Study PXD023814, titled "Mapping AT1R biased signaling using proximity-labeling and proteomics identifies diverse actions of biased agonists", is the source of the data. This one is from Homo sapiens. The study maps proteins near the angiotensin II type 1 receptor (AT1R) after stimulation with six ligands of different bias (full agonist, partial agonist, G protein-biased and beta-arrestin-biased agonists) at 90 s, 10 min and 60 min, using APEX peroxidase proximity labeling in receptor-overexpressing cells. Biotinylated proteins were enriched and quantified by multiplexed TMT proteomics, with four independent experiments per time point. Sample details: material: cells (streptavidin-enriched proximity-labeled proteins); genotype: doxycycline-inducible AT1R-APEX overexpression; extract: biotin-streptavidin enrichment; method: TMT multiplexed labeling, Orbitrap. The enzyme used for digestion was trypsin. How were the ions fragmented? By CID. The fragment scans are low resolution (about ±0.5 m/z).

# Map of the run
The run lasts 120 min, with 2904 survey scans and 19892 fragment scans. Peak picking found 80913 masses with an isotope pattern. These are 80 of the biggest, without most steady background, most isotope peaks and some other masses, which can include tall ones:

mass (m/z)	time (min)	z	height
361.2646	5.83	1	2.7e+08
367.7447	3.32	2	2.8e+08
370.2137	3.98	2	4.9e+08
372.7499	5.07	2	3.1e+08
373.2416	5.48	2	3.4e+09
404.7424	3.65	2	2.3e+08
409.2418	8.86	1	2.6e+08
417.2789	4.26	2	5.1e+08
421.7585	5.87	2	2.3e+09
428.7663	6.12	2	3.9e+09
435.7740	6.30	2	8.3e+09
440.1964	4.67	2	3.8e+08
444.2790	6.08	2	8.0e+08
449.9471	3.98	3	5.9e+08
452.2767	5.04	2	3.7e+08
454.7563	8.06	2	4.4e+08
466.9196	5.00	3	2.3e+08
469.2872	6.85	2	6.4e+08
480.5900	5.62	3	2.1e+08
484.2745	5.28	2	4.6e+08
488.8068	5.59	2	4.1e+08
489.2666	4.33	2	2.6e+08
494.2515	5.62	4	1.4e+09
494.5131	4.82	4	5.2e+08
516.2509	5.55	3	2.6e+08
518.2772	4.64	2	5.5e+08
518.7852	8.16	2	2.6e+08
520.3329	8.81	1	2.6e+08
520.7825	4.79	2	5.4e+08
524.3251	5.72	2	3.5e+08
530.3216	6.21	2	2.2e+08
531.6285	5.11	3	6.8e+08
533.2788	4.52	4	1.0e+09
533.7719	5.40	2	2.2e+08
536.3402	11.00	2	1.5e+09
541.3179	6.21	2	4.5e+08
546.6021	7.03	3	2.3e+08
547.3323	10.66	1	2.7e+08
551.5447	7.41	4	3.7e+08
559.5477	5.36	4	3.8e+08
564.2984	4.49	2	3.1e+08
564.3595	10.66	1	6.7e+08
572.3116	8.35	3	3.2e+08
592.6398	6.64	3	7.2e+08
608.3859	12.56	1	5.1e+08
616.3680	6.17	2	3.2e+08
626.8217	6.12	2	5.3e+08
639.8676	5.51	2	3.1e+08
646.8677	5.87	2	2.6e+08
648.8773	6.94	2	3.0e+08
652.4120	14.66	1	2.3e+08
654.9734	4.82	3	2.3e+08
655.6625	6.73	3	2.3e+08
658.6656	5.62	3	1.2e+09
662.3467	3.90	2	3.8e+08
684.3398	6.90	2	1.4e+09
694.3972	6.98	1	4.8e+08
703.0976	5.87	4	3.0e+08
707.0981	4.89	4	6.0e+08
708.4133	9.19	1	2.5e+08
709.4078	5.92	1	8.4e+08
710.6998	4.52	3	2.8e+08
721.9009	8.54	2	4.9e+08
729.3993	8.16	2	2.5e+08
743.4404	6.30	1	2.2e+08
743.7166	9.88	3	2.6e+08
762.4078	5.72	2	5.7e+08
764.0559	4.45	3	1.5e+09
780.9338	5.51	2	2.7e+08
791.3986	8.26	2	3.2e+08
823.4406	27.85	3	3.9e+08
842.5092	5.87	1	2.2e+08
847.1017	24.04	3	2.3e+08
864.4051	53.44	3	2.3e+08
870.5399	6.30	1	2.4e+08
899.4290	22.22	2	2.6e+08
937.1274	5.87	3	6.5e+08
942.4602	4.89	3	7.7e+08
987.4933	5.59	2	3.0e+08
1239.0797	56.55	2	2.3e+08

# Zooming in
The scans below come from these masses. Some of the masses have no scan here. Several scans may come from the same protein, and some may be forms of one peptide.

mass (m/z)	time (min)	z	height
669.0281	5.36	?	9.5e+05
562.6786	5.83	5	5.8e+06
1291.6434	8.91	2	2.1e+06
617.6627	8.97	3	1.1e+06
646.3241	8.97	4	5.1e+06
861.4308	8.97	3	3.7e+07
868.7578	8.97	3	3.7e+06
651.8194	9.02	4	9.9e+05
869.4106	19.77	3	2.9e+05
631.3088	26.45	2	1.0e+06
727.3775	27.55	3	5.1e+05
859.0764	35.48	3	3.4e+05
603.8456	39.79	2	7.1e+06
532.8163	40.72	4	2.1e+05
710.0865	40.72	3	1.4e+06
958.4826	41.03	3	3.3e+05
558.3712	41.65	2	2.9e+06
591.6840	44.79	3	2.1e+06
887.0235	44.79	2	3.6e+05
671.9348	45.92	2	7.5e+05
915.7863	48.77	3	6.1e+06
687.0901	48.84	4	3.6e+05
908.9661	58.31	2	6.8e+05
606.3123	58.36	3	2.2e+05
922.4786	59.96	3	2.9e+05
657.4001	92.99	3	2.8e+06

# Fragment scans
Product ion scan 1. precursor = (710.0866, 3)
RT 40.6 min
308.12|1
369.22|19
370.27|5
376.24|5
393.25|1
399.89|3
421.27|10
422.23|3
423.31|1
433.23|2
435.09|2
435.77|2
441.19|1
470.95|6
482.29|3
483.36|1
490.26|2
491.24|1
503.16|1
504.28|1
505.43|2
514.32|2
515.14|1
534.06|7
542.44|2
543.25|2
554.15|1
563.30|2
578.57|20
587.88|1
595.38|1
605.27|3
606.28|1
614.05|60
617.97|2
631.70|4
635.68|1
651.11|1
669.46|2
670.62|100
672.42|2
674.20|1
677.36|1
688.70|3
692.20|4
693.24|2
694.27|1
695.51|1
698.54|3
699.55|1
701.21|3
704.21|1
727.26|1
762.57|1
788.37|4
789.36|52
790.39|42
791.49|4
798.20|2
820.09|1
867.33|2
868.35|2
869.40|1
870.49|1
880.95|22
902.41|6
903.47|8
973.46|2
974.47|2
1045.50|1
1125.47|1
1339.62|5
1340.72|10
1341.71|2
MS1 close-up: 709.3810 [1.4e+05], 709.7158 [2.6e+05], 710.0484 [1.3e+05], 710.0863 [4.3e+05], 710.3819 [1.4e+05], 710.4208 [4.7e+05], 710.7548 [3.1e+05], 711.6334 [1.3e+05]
Annotated peaks:
369.22  y3
370.27  y3 isotope
482.29  y4
483.36  y4 isotope
578.57  b13(2+)
614.05  b14(2+)
670.62  b15(2+)
701.21  y15(2+)
789.36  y7
880.95  b19(2+)
902.41  y8
1339.62  b15
Candidates:
1. [TMT6plex]-AAAAAAAAAASGAAIPPLIPPR (99%)
From: Insulin receptor substrate 4 (IRS4, O14654)

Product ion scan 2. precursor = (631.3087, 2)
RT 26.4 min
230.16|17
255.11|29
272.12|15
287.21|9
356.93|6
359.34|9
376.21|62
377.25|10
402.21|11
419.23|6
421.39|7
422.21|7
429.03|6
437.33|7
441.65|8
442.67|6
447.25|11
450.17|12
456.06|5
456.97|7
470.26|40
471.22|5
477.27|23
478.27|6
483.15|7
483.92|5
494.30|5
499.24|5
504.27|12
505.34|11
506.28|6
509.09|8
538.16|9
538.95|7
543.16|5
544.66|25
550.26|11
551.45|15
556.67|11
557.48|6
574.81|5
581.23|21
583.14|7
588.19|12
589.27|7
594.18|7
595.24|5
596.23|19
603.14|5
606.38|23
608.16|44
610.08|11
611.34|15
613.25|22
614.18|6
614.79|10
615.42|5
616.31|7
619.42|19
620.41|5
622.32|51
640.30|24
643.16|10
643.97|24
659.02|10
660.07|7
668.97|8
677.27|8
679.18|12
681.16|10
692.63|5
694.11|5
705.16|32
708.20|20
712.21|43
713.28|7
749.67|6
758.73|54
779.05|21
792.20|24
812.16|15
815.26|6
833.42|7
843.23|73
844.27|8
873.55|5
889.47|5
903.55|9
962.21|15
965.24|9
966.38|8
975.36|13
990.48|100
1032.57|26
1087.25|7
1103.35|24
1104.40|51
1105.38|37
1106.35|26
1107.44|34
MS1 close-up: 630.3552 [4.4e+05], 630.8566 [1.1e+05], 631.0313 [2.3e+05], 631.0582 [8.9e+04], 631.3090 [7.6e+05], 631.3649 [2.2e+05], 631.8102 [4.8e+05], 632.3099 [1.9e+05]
Annotated peaks:
255.11  y2-NH3
272.12  y2
287.21  b1
402.21  y3-NH3
419.23  y3
422.21  a2
450.17  b2
550.26  y4
581.23  b3
622.32  p-H2O(2+)
681.16  y5
694.11  b4-H2O
712.21  b4
713.28  b4 isotope
812.16  y6
815.26  a5
843.23  b5
844.27  b5 isotope
975.36  y7
990.48  b6
Candidates:
1. [TMT6plex]-GYMMMFPR (99%)
From: Insulin receptor substrate 4 (IRS4, O14654)

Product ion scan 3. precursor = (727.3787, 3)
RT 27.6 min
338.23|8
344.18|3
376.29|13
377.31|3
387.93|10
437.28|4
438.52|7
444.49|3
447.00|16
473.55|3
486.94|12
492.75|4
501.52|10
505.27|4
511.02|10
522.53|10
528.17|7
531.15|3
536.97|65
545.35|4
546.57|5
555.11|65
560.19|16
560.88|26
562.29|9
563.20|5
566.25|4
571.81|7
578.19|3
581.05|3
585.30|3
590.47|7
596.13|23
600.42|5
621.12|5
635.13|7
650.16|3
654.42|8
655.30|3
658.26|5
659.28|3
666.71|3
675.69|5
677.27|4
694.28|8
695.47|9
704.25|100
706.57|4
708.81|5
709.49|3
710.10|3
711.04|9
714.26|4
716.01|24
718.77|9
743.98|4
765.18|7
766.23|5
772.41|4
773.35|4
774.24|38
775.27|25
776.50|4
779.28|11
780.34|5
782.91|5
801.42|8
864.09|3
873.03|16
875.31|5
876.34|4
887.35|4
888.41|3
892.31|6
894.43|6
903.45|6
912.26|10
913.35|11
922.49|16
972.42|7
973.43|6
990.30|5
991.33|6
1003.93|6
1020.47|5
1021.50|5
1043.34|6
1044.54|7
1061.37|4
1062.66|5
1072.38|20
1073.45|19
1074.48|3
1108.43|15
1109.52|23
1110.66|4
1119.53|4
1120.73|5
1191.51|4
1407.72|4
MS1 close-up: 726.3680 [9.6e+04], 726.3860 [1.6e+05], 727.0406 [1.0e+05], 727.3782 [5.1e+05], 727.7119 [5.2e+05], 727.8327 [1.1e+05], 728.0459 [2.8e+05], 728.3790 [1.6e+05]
Annotated peaks:
338.23  y2
536.97  b8(2+)
555.11  y9(2+)
566.25  y4
658.26  b4
694.28  y5
765.18  y6
766.23  y6 isotope
772.41  b5
887.35  b6
912.26  y7
1072.38  b8
1108.43  y9
Candidates:
1. [TMT6plex]-VTDINDNAPVFAQEVYR (90%)
From: Protocadherin Fat 3 (FAT3, Q8TDW7)

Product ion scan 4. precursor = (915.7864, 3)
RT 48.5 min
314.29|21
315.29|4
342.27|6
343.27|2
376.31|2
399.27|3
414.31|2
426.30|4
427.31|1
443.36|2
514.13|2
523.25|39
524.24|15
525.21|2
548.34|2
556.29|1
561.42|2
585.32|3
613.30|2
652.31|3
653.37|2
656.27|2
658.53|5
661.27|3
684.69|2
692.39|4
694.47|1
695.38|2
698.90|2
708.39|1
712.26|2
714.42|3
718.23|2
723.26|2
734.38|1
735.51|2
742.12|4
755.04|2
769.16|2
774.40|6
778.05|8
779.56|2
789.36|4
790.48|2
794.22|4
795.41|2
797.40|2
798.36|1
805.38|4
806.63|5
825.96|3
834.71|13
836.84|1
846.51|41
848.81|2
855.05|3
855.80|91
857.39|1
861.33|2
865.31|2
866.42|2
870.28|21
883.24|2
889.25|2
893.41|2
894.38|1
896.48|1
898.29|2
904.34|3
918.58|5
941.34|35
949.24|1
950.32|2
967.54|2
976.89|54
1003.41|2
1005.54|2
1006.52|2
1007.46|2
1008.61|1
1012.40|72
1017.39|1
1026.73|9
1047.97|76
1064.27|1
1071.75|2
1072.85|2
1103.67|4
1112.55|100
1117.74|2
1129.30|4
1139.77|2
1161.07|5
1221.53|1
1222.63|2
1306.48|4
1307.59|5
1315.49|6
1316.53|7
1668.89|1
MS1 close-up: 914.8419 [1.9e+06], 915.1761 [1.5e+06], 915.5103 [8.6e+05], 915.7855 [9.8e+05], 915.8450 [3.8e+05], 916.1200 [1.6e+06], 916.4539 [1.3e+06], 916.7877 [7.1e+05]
Annotated peaks:
426.30  y3
427.31  y3 isotope
523.25  y4
524.24  y4 isotope
652.31  y5
661.27  b4
723.26  y6
778.05  b14(2+)
789.36  b6
790.48  b6 isotope
794.22  y7
795.41  y7 isotope
834.71  b15(2+)
865.31  y8
870.28  b16(2+)
941.34  b18(2+)
976.89  b19(2+)
1007.46  y10
1008.61  y10 isotope
1012.40  b20(2+)
1047.97  b21(2+)
1315.49  b11
Candidates:
1. [TMT6plex]-C[Carbamidomethyl]GTLGAQPDGEPAALAAAAAAEPPFY (99%)
From: Insulin receptor substrate 4 (IRS4, O14654)

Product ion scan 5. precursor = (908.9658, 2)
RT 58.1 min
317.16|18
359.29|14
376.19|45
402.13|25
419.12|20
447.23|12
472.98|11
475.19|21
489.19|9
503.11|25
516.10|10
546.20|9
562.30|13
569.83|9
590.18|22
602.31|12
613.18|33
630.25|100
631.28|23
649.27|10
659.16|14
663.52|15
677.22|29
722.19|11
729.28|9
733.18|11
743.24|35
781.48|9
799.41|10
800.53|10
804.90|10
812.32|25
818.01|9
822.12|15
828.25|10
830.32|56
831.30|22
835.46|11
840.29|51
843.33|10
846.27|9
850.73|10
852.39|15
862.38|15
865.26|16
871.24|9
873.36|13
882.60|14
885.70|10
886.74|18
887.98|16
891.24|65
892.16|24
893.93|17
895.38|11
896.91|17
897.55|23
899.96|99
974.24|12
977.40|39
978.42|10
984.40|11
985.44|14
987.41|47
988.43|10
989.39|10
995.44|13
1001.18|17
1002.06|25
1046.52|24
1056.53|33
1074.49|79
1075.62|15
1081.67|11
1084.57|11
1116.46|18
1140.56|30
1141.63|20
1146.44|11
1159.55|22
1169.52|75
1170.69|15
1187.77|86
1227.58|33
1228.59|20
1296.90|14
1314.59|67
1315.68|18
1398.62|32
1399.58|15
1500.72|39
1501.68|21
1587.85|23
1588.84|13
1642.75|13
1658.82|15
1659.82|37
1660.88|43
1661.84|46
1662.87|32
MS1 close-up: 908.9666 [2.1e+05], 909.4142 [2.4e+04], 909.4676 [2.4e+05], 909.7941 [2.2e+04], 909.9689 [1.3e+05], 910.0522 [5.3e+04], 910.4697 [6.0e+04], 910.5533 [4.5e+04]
Annotated peaks:
317.16  b1
402.13  y3-NH3
419.12  y3
475.19  a2
489.19  y8(2+)
503.11  b2
516.10  y4-NH3
562.30  a3
590.18  b3
630.25  y5
631.28  y5 isotope
649.27  a4
659.16  b4-H2O
677.22  b4
743.24  y6
812.32  a5 or y7-H2O
830.32  y7
831.30  y7 isotope
840.29  b5
899.96  p-H2O(2+)
977.40  y8
978.42  y8 isotope
987.41  b6
988.43  b6 isotope
1056.53  b7-H2O
1074.49  b7
1075.62  b7 isotope
1140.56  y9
1141.63  y9 isotope
1169.52  b8-H2O
1170.69  b8-H2O isotope
1187.77  b8
1227.58  y10
1228.59  y10 isotope
1314.59  y11
1315.68  y11 isotope
1398.62  b10
1399.58  b10 isotope
1500.72  y12
1501.68  y12 isotope
1642.75  b12
Candidates:
1. [TMT6plex]-SWSSYFSLPNPFR (99%)
From: Insulin receptor substrate 4 (IRS4, O14654)

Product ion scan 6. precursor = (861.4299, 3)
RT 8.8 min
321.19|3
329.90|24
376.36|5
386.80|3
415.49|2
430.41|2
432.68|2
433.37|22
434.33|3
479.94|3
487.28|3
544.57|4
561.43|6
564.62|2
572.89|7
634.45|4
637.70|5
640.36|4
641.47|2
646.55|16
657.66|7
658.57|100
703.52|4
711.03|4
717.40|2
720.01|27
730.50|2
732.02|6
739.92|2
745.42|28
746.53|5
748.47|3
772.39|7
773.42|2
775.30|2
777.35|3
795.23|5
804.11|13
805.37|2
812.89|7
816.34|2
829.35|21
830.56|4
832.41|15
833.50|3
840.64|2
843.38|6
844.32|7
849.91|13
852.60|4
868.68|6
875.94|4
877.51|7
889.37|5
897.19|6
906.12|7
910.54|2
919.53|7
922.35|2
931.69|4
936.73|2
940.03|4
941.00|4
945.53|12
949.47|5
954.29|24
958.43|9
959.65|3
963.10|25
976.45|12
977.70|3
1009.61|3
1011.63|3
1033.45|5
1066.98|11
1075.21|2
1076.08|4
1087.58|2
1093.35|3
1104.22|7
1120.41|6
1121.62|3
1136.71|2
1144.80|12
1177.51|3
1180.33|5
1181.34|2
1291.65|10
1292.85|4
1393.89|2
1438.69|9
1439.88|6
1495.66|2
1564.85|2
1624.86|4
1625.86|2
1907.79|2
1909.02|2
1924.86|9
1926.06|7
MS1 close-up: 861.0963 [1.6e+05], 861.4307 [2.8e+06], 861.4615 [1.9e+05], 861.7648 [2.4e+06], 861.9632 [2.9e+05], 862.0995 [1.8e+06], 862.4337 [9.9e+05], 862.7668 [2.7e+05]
Annotated peaks:
329.90  y4(2+)
376.36  y1
386.80  y5(2+)
433.37  y2
434.33  y2 isotope
561.43  y3
572.89  y9(2+)
640.36  y4-H2O
641.47  y4-H2O isotope
658.57  y4
703.52  y11(2+)
720.01  b13(2+)
732.02  y12(2+)
745.42  b5
746.53  b5 isotope
748.47  b14(2+)
772.39  y5
773.42  y5 isotope
775.30  y13(2+)
804.11  y14(2+) or b15-H2O(2+)
812.89  b15(2+)
829.35  y6
832.41  b6
833.50  b6 isotope
875.94  y16(2+)
877.51  b16(2+)
889.37  b7
906.12  b17(2+)
919.53  y17(2+)
958.43  y7
963.10  b18(2+)
976.45  b8
1011.63  b19(2+)
1066.98  b20-H2O(2+) or b20-NH3(2+)
1087.58  y8
1104.22  b21(2+)
1144.80  y9
1177.51  b11
1291.65  y10 or b12
1438.69  b13
1439.88  b13 isotope
1495.66  b14
1624.86  b15
1625.86  b15 isotope
1924.86  b18
Candidates:
1. [TMT6plex]-LSSEVSGSGSGNFGEEGNPQGK[TMT6plex] (99%)
From: Insulin receptor substrate 4 (IRS4, O14654)

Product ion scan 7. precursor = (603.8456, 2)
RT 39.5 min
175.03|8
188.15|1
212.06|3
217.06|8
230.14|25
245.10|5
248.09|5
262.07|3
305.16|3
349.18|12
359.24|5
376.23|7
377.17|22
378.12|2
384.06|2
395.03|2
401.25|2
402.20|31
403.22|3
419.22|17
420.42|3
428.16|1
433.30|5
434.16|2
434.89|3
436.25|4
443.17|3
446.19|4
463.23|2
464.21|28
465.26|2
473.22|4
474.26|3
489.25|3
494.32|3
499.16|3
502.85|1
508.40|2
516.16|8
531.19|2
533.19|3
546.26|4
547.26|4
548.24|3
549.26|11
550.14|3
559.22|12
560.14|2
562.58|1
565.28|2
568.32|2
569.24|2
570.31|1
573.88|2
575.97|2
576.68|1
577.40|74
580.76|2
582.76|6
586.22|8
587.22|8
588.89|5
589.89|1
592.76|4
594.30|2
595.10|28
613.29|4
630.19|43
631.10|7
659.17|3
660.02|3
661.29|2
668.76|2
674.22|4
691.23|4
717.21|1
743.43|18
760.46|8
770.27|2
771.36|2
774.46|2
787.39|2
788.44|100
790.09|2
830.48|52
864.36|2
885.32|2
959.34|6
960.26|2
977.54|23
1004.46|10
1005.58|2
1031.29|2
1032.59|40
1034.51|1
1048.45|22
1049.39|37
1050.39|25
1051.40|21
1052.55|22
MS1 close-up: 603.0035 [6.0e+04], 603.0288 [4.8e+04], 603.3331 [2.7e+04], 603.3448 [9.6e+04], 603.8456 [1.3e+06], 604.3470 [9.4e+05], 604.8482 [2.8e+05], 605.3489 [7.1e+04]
Against scan 5, this peptide measures about 610.24 Da lighter. The peaks in common include scan 5's y3, y5, y6 and y7. Moved by the same mass: that scan's b6 to 377.17 (b1 here), b7 to 464.21 (b2 here), b8 to 577.40 (b3 here), b10 to 788.44 (b5 here), b12 to 1032.59 (b7 here).
Annotated peaks:
175.03  y1
305.16  y2-NH3
349.18  a1
377.17  b1
378.12  b1 isotope
401.25  y3-H2O
402.20  y3-NH3
403.22  y3-NH3 isotope
419.22  y3
436.25  a2
446.19  b2-H2O
464.21  b2
465.26  b2 isotope
533.19  y4
549.26  a3
559.22  b3-H2O
560.14  b3-H2O isotope
577.40  b3
595.10  p-H2O(2+)
613.29  y5-NH3
630.19  y5
631.10  y5 isotope
743.43  y6
760.46  a5
788.44  b5
830.48  y7
1032.59  b7
Candidates:
1. [TMT6plex]-FSLPNPFR (99%)
From: Insulin receptor substrate 4 (IRS4, O14654)

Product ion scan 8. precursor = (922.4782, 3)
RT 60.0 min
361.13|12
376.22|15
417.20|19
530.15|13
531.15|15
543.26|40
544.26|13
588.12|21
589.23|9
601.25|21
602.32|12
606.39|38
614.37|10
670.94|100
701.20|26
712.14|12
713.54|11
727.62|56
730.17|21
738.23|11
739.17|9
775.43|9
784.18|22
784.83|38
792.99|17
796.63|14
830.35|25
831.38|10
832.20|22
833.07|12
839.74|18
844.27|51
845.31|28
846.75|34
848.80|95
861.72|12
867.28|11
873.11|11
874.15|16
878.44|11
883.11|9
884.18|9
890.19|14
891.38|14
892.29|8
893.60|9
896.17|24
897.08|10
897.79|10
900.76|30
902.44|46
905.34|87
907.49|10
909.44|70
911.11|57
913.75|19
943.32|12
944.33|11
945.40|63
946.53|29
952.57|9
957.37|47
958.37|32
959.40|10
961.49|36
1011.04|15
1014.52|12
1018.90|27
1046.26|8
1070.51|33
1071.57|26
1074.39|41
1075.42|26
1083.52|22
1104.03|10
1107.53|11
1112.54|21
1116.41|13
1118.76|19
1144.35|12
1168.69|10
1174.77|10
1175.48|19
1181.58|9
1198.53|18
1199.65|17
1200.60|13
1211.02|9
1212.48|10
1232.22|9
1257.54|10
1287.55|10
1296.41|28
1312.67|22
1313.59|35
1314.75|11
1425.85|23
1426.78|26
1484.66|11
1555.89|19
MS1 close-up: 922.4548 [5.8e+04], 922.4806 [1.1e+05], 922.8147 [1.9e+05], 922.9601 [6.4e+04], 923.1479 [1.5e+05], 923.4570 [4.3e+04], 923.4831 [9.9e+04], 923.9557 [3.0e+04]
Annotated peaks:
417.20  y3
530.15  y4
543.26  b3
544.26  b3 isotope
601.25  y5
606.39  b9(2+)
670.94  b10(2+)
713.54  y12(2+)
727.62  b11(2+)
730.17  y6
775.43  b12-H2O(2+)
784.83  b12(2+)
830.35  b6
831.38  b6 isotope
844.27  y7
845.31  y7 isotope
846.75  y14(2+)
848.80  b13(2+)
905.34  b14(2+)
911.11  y15(2+)
945.40  b7
946.53  b7 isotope
952.57  b15-H2O(2+)
957.37  y8
958.37  y8 isotope
961.49  b15(2+)
1018.90  b16(2+)
1070.51  y9
1071.57  y9 isotope
1074.39  b8
1075.42  b8 isotope
1175.48  b19(2+)
1181.58  y10-NH3
1198.53  y10
1312.67  y11
Candidates:
1. [TMT6plex]-VVDASEDEHELNQLLNEALLER (99%)
From: Adenylate cyclase type 3 (ADCY3, O60266)

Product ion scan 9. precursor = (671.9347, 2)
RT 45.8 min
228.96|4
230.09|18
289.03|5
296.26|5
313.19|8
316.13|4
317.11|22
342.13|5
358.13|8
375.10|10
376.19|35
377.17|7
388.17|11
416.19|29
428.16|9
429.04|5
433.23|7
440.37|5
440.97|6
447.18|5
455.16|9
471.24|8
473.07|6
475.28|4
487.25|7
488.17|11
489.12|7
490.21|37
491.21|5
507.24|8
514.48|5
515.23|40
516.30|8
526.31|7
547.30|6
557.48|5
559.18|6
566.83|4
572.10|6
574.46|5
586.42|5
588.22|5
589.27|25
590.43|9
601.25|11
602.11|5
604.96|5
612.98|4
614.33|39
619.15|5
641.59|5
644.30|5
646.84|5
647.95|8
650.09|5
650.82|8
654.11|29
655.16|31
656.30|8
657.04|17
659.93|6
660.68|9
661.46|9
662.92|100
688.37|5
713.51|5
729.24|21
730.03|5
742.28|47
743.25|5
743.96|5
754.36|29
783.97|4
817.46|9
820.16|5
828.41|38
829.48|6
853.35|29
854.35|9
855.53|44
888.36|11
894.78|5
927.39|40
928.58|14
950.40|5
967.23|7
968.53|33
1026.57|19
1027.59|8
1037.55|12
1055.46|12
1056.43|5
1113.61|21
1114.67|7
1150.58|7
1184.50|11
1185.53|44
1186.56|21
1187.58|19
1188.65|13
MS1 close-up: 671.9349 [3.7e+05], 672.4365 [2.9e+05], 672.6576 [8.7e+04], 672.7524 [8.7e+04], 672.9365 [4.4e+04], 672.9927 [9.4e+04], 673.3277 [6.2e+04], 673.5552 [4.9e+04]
Annotated peaks:
289.03  a1
317.11  b1
358.13  y3-NH3
375.10  y3
388.17  a2
416.19  b2
471.24  y4-NH3
487.25  a3
488.17  y4
515.23  b3
516.30  b3 isotope
586.42  a4
601.25  y5
602.11  y5 isotope
614.33  b4
662.92  p-H2O(2+)
729.24  y6
742.28  b5
743.25  b5 isotope
828.41  y7
829.48  y7 isotope
855.53  b6
927.39  y8
928.58  y8 isotope
968.53  b7
1026.57  y9
1037.55  b8-H2O
1055.46  b8
1056.43  b8 isotope
1150.58  b9-H2O
Candidates:
1. [TMT6plex]-SVVVQLLSIR (99%)
From: Insulin receptor substrate 4 (IRS4, O14654)

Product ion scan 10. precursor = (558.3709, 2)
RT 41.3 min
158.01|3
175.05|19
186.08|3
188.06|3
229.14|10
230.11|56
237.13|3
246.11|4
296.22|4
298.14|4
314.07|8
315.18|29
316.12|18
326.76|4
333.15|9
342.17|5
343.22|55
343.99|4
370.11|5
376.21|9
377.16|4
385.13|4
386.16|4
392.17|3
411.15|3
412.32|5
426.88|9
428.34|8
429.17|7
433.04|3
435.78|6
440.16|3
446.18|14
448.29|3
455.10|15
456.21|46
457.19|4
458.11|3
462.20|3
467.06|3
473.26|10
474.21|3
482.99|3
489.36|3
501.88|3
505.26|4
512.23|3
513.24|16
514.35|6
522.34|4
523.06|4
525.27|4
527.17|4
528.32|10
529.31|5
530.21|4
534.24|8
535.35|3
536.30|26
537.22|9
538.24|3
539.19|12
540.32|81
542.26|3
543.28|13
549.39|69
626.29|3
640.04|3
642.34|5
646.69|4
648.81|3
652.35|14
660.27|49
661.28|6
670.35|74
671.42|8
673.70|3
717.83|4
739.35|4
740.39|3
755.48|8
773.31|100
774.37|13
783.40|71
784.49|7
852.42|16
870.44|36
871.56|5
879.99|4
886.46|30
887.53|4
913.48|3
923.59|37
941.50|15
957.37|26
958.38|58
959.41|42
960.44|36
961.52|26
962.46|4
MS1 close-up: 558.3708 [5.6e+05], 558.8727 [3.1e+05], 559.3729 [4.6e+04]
Annotated peaks:
158.01  y1-NH3
175.05  y1
246.11  y2
315.18  a1
333.15  y3
343.22  b1
446.18  y4
456.21  b2
457.19  b2 isotope
539.19  b3-H2O
549.39  p-H2O(2+)
652.35  b4-H2O
660.27  y6
661.28  y6 isotope
670.35  b4
671.42  b4 isotope
773.31  y7
774.37  y7 isotope
783.40  b5
784.49  b5 isotope
852.42  b6-H2O
870.44  b6
871.56  b6 isotope
941.50  b7
Candidates:
1. [TMT6plex]-LLTLLSAR (99%)
From: Insulin receptor substrate 4 (IRS4, O14654)

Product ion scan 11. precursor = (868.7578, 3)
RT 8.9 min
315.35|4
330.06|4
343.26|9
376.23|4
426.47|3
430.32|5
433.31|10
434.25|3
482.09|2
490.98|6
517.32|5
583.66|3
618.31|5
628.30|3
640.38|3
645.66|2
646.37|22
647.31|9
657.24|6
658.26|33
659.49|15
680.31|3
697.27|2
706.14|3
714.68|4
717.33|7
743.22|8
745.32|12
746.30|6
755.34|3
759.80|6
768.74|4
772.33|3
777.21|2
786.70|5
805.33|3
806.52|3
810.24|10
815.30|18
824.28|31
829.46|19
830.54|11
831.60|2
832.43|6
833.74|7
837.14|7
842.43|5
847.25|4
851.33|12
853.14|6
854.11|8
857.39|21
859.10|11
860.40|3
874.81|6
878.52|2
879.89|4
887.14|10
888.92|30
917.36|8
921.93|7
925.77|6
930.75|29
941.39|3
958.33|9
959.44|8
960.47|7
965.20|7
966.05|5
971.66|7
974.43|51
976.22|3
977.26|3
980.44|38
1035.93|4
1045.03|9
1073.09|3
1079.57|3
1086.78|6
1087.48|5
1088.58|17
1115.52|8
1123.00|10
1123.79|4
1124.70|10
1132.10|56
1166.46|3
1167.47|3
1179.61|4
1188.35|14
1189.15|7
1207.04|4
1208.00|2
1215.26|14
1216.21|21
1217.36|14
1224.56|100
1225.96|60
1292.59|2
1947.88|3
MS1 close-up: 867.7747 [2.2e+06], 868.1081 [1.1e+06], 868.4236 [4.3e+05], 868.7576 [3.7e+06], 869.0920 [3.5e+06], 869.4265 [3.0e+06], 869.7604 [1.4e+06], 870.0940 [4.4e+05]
Relative to scan 6, this peptide measures about 21.98 Da heavier. Recurring here: that scan's b5, b6, y1, y2, y4, y5 and y6. Shifted by that mass, divided by the ion's charge: that scan's b17(2+) to 917.36, y7 to 980.44, y9 to 1166.46, y16(2+) to 887.14, y17(2+) to 930.75.
Annotated peaks:
315.35  a1
343.26  b1
376.23  y1
430.32  b2
433.31  y2
434.25  y2 isotope
517.32  b3
628.30  b4-H2O
640.38  y4-H2O
646.37  b4 or b12(2+)
657.24  y10(2+)
658.26  y4
745.32  b5
746.30  b5 isotope
755.34  y5-NH3
772.33  y5
815.30  y14(2+)
829.46  y6
830.54  y6 isotope
832.43  b6
887.14  y16(2+)
917.36  b17(2+)
930.75  y17(2+)
958.33  b8-H2O
980.44  y7
1123.00  y21-NH3(2+) or y21-H2O(2+)
1166.46  y9
Candidates:
1. [TMT6plex]-LSSEVSGSGSGNFGEEGNPQGK[TMT6plex] with a sodium ion in place of a proton (+21.982 Da); the site is not settled (90%)
From: Insulin receptor substrate 4 (IRS4, O14654)

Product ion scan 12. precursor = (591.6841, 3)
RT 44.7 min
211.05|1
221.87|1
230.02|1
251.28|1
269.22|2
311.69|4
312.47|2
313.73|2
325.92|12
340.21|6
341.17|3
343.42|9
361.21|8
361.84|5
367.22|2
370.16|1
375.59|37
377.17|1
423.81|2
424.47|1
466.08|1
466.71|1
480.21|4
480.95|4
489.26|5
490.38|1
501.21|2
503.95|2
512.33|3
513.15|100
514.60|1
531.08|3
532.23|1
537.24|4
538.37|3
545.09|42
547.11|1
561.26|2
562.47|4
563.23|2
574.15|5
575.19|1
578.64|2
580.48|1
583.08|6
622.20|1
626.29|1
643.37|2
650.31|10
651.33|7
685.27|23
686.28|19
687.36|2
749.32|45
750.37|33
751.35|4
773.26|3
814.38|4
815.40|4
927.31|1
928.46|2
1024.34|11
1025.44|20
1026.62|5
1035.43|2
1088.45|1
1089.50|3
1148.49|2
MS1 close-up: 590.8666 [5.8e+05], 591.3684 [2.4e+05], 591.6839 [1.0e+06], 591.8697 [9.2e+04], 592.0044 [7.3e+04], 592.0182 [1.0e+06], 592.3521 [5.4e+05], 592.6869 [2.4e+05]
Annotated peaks:
269.22  b3(2+)
325.92  b4(2+)
343.42  y6(2+)
375.59  b5(2+)
423.81  b6(2+)
513.15  y4-H2O or y9(2+)
531.08  y4
532.23  y4 isotope
537.24  b3
545.09  b8(2+)
562.47  y10(2+)
650.31  b4 or b11(2+)
685.27  y6
749.32  b5
814.38  y7
1024.34  y9
Candidates:
1. [TMT6plex]-HLGLVPLEPGGWLR (99%)
From: Insulin receptor substrate 4 (IRS4, O14654)

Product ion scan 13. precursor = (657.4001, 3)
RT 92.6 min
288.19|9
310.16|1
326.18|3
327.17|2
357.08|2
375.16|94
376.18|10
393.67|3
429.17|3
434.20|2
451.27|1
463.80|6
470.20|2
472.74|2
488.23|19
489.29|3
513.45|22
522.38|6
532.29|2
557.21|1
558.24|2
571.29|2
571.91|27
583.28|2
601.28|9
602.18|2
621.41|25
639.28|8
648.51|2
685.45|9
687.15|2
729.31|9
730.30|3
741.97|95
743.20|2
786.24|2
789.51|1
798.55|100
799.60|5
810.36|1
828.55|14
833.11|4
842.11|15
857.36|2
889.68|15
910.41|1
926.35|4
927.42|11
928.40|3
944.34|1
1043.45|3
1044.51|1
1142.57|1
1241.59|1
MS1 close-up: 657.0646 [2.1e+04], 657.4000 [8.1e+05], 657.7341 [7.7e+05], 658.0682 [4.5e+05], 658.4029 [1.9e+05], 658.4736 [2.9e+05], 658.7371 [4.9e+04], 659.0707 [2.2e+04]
Against scan 9, this peptide measures about 627.32 Da heavier. The peaks in common include scan 9's y3, y4, y5, y6 and y7. Moved by the same mass: that scan's b2 to 1043.45 (b8 here), b3 to 1142.57 (b9 here), b4 to 1241.59 (b10 here).
Annotated peaks:
288.19  y2
375.16  y3
376.18  y3 isotope
393.67  b5(2+)
488.23  y4
489.29  y4 isotope
513.45  b8-H2O(2+) or y9(2+)
522.38  b8(2+)
571.91  b9(2+)
601.28  y5
602.18  y5 isotope
621.41  b10(2+)
685.45  b11(2+)
687.15  b4
729.31  y6
730.30  y6 isotope
741.97  b12(2+)
798.55  b13(2+)
828.55  y7
833.11  b14-H2O(2+)
842.11  b14(2+)
857.36  b6
889.68  b15-H2O(2+)
926.35  b7-H2O
927.42  y8 or b7-NH3
1043.45  b8
1044.51  b8 isotope
1142.57  b9
1241.59  b10
Candidates:
1. [TMT6plex]-LNTEVASVVVQLLSIR (99%)
From: Insulin receptor substrate 4 (IRS4, O14654)

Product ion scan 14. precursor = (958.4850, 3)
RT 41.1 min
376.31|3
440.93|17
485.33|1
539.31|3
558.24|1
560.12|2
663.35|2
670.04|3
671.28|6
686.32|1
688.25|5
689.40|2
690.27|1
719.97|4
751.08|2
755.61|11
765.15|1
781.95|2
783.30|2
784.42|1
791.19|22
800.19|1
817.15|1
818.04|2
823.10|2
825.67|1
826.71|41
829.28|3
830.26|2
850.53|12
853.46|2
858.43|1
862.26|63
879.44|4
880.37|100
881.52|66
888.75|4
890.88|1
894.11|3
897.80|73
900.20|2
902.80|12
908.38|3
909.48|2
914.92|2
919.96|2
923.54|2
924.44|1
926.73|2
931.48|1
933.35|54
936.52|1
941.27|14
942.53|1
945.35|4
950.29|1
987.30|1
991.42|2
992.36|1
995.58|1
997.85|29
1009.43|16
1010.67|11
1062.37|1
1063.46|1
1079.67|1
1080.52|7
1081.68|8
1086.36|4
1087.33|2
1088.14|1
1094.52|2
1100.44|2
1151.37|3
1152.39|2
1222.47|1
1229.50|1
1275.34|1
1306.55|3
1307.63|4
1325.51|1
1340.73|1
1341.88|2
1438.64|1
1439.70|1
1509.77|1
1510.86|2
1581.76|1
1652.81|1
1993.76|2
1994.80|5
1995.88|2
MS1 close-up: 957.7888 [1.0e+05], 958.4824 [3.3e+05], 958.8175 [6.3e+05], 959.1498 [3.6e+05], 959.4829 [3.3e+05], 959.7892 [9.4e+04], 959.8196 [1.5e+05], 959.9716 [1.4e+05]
Annotated peaks:
376.31  y1
440.93  y5(2+)
539.31  y2
671.28  b7-NH3
688.25  b7
689.40  b7 isotope
719.97  b15(2+)
755.61  b16(2+)
783.30  y4
791.19  b17(2+)
826.71  b18(2+)
862.26  b19(2+)
880.37  y5
881.52  y5 isotope
897.80  b20(2+)
933.35  b21(2+)
991.42  y6-H2O
992.36  y6-H2O isotope
997.85  b22(2+)
1009.43  y6
1080.52  y7
1086.36  b11
1087.33  b11 isotope
1094.52  b24(2+)
1325.51  b14
1438.64  b15
1439.70  b15 isotope
Candidates:
1. C[Carbamidomethyl]GTLGAQPDGEPAALAAAAAAEPPFYK[TMT6plex] (99%)
From: Insulin receptor substrate 4 (IRS4, O14654)

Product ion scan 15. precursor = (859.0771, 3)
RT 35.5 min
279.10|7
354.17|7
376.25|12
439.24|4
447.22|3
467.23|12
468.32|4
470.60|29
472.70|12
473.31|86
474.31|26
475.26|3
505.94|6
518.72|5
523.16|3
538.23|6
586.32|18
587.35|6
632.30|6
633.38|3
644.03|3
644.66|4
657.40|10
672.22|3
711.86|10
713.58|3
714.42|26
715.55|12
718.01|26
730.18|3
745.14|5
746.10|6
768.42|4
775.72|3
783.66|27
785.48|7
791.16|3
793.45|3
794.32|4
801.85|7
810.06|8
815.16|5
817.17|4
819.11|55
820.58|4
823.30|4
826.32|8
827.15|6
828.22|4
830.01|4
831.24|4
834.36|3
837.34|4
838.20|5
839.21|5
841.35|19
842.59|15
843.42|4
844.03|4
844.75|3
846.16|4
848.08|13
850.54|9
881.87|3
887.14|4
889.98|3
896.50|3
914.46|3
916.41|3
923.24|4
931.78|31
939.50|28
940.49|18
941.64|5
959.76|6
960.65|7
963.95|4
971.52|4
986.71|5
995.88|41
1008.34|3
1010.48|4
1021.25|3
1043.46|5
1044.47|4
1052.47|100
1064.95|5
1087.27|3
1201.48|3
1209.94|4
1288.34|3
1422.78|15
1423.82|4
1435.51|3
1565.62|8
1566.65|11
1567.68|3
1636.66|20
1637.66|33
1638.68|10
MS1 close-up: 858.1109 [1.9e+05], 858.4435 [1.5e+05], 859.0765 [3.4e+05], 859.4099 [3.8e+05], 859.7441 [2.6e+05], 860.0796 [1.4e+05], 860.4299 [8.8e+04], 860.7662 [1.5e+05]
Annotated peaks:
376.25  y1
470.60  y8(2+)
473.31  y2
474.31  y2 isotope
586.32  y3
587.35  y3 isotope
657.40  y4
714.42  y5
715.55  y5 isotope
718.01  b10(2+)
768.42  y6-NH3
783.66  b11(2+) or y13-NH3(2+)
785.48  y6
810.06  b12-H2O(2+)
819.11  b12(2+)
931.78  b15(2+)
939.50  y8
940.49  y8 isotope
995.88  b17(2+)
1565.62  b11
1636.66  b12
Candidates:
1. [TMT6plex]-DN[Deamidated]DSESDYMFMAPGAGAIPK[TMT6plex] (85%)
From: Insulin receptor substrate 4 (IRS4, O14654)

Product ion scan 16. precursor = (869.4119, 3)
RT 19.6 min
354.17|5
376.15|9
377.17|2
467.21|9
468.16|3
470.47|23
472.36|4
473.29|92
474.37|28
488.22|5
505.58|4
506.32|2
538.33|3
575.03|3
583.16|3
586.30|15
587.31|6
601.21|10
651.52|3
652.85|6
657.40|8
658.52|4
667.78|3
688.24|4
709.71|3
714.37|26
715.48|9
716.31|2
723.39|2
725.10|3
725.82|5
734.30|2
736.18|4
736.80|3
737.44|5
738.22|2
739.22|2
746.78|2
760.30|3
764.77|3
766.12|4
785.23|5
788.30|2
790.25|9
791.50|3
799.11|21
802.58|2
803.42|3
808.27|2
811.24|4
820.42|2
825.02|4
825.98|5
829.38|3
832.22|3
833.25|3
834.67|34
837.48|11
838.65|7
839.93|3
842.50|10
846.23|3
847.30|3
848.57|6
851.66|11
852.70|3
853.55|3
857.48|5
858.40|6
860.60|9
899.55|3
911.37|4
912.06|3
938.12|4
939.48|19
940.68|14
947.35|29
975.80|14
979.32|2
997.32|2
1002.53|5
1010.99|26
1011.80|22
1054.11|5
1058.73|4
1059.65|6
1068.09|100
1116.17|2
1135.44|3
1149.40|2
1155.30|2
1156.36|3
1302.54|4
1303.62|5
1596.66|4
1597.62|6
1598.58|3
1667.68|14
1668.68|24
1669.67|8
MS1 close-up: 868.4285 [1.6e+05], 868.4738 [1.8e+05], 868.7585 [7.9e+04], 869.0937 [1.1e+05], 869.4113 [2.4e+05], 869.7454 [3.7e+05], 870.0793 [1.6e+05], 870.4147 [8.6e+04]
Against scan 15, this peptide measures about 31.00 Da heavier. Shared peaks include scan 15's y1, y2, y3, y4, y5, y8 and y8(2+). Shifted by that mass, divided by the ion's charge: that scan's b12 to 1667.68, b12(2+) to 834.67, b15(2+) to 947.35, b17(2+) to 1010.99.
Annotated peaks:
376.15  y1
377.17  y1 isotope
470.47  y8(2+)
473.29  y2
474.37  y2 isotope
586.30  y3
587.31  y3 isotope
652.85  y11(2+)
657.40  y4
658.52  y4 isotope
714.37  y5
715.48  y5 isotope
790.25  b5
799.11  b11(2+) or y13-H2O(2+)
834.67  b12(2+)
842.50  y7
911.37  b14(2+)
939.48  y8
947.35  b15(2+)
975.80  b16(2+)
1010.99  b17(2+)
1155.30  b8
1302.54  b9
1667.68  b12
Candidates:
1. [TMT6plex]-DNDSESDYM[Oxidation]FM[Oxidation]APGAGAIPK[TMT6plex] (99%)
From: Insulin receptor substrate 4 (IRS4, O14654)

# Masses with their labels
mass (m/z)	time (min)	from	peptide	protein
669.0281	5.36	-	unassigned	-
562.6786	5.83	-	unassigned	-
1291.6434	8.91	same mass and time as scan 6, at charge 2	[TMT6plex]-LSSEVSGSGSGNFGEEGNPQGK[TMT6plex]	IRS4
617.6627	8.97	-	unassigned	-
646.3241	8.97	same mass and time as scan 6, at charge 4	[TMT6plex]-LSSEVSGSGSGNFGEEGNPQGK[TMT6plex]	IRS4
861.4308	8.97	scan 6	[TMT6plex]-LSSEVSGSGSGNFGEEGNPQGK[TMT6plex]	IRS4
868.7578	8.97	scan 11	[TMT6plex]-LSSEVSGSGSGNFGEEGNPQGK[TMT6plex] and a sodium ion in place of a proton (+21.982 Da), position not fixed by the fragments	IRS4
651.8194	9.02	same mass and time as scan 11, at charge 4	[TMT6plex]-LSSEVSGSGSGNFGEEGNPQGK[TMT6plex] with a sodium ion in place of a proton (+21.982 Da); the site is not settled	IRS4
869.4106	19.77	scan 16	[TMT6plex]-DNDSESDYM[Oxidation]FM[Oxidation]APGAGAIPK[TMT6plex]	IRS4
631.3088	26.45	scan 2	[TMT6plex]-GYMMMFPR	IRS4
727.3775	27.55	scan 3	[TMT6plex]-VTDINDNAPVFAQEVYR	FAT3
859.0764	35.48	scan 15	[TMT6plex]-DN[Deamidated]DSESDYMFMAPGAGAIPK[TMT6plex]	IRS4
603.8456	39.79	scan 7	[TMT6plex]-FSLPNPFR	IRS4
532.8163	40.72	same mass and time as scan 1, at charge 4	[TMT6plex]-AAAAAAAAAASGAAIPPLIPPR	IRS4
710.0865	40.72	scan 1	[TMT6plex]-AAAAAAAAAASGAAIPPLIPPR	IRS4
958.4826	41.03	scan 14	C[Carbamidomethyl]GTLGAQPDGEPAALAAAAAAEPPFYK[TMT6plex]	IRS4
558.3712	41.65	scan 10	[TMT6plex]-LLTLLSAR	IRS4
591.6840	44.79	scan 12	[TMT6plex]-HLGLVPLEPGGWLR	IRS4
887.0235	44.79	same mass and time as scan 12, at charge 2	[TMT6plex]-HLGLVPLEPGGWLR	IRS4
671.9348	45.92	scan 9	[TMT6plex]-SVVVQLLSIR	IRS4
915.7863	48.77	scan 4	[TMT6plex]-C[Carbamidomethyl]GTLGAQPDGEPAALAAAAAAEPPFY	IRS4
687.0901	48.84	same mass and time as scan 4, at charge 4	[TMT6plex]-C[Carbamidomethyl]GTLGAQPDGEPAALAAAAAAEPPFY	IRS4
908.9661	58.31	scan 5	[TMT6plex]-SWSSYFSLPNPFR	IRS4
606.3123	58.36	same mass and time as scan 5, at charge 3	[TMT6plex]-SWSSYFSLPNPFR	IRS4
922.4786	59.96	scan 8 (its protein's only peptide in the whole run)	[TMT6plex]-VVDASEDEHELNQLLNEALLER	ADCY3 (rests on one peptide)
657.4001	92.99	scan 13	[TMT6plex]-LNTEVASVVVQLLSIR	IRS4

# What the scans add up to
- Scans 1, 2, 4, 5, 6, 7, 9, 10, 11, 12, 13, 14, 15 and 16: 12 peptides of Insulin receptor substrate 4 (IRS4, O14654). These scans cover residues 124-145, 206-232, 268-283, 351-358, 360-373, 456-477, 742-749, 772-791 and 804-816 of its 1257 residues.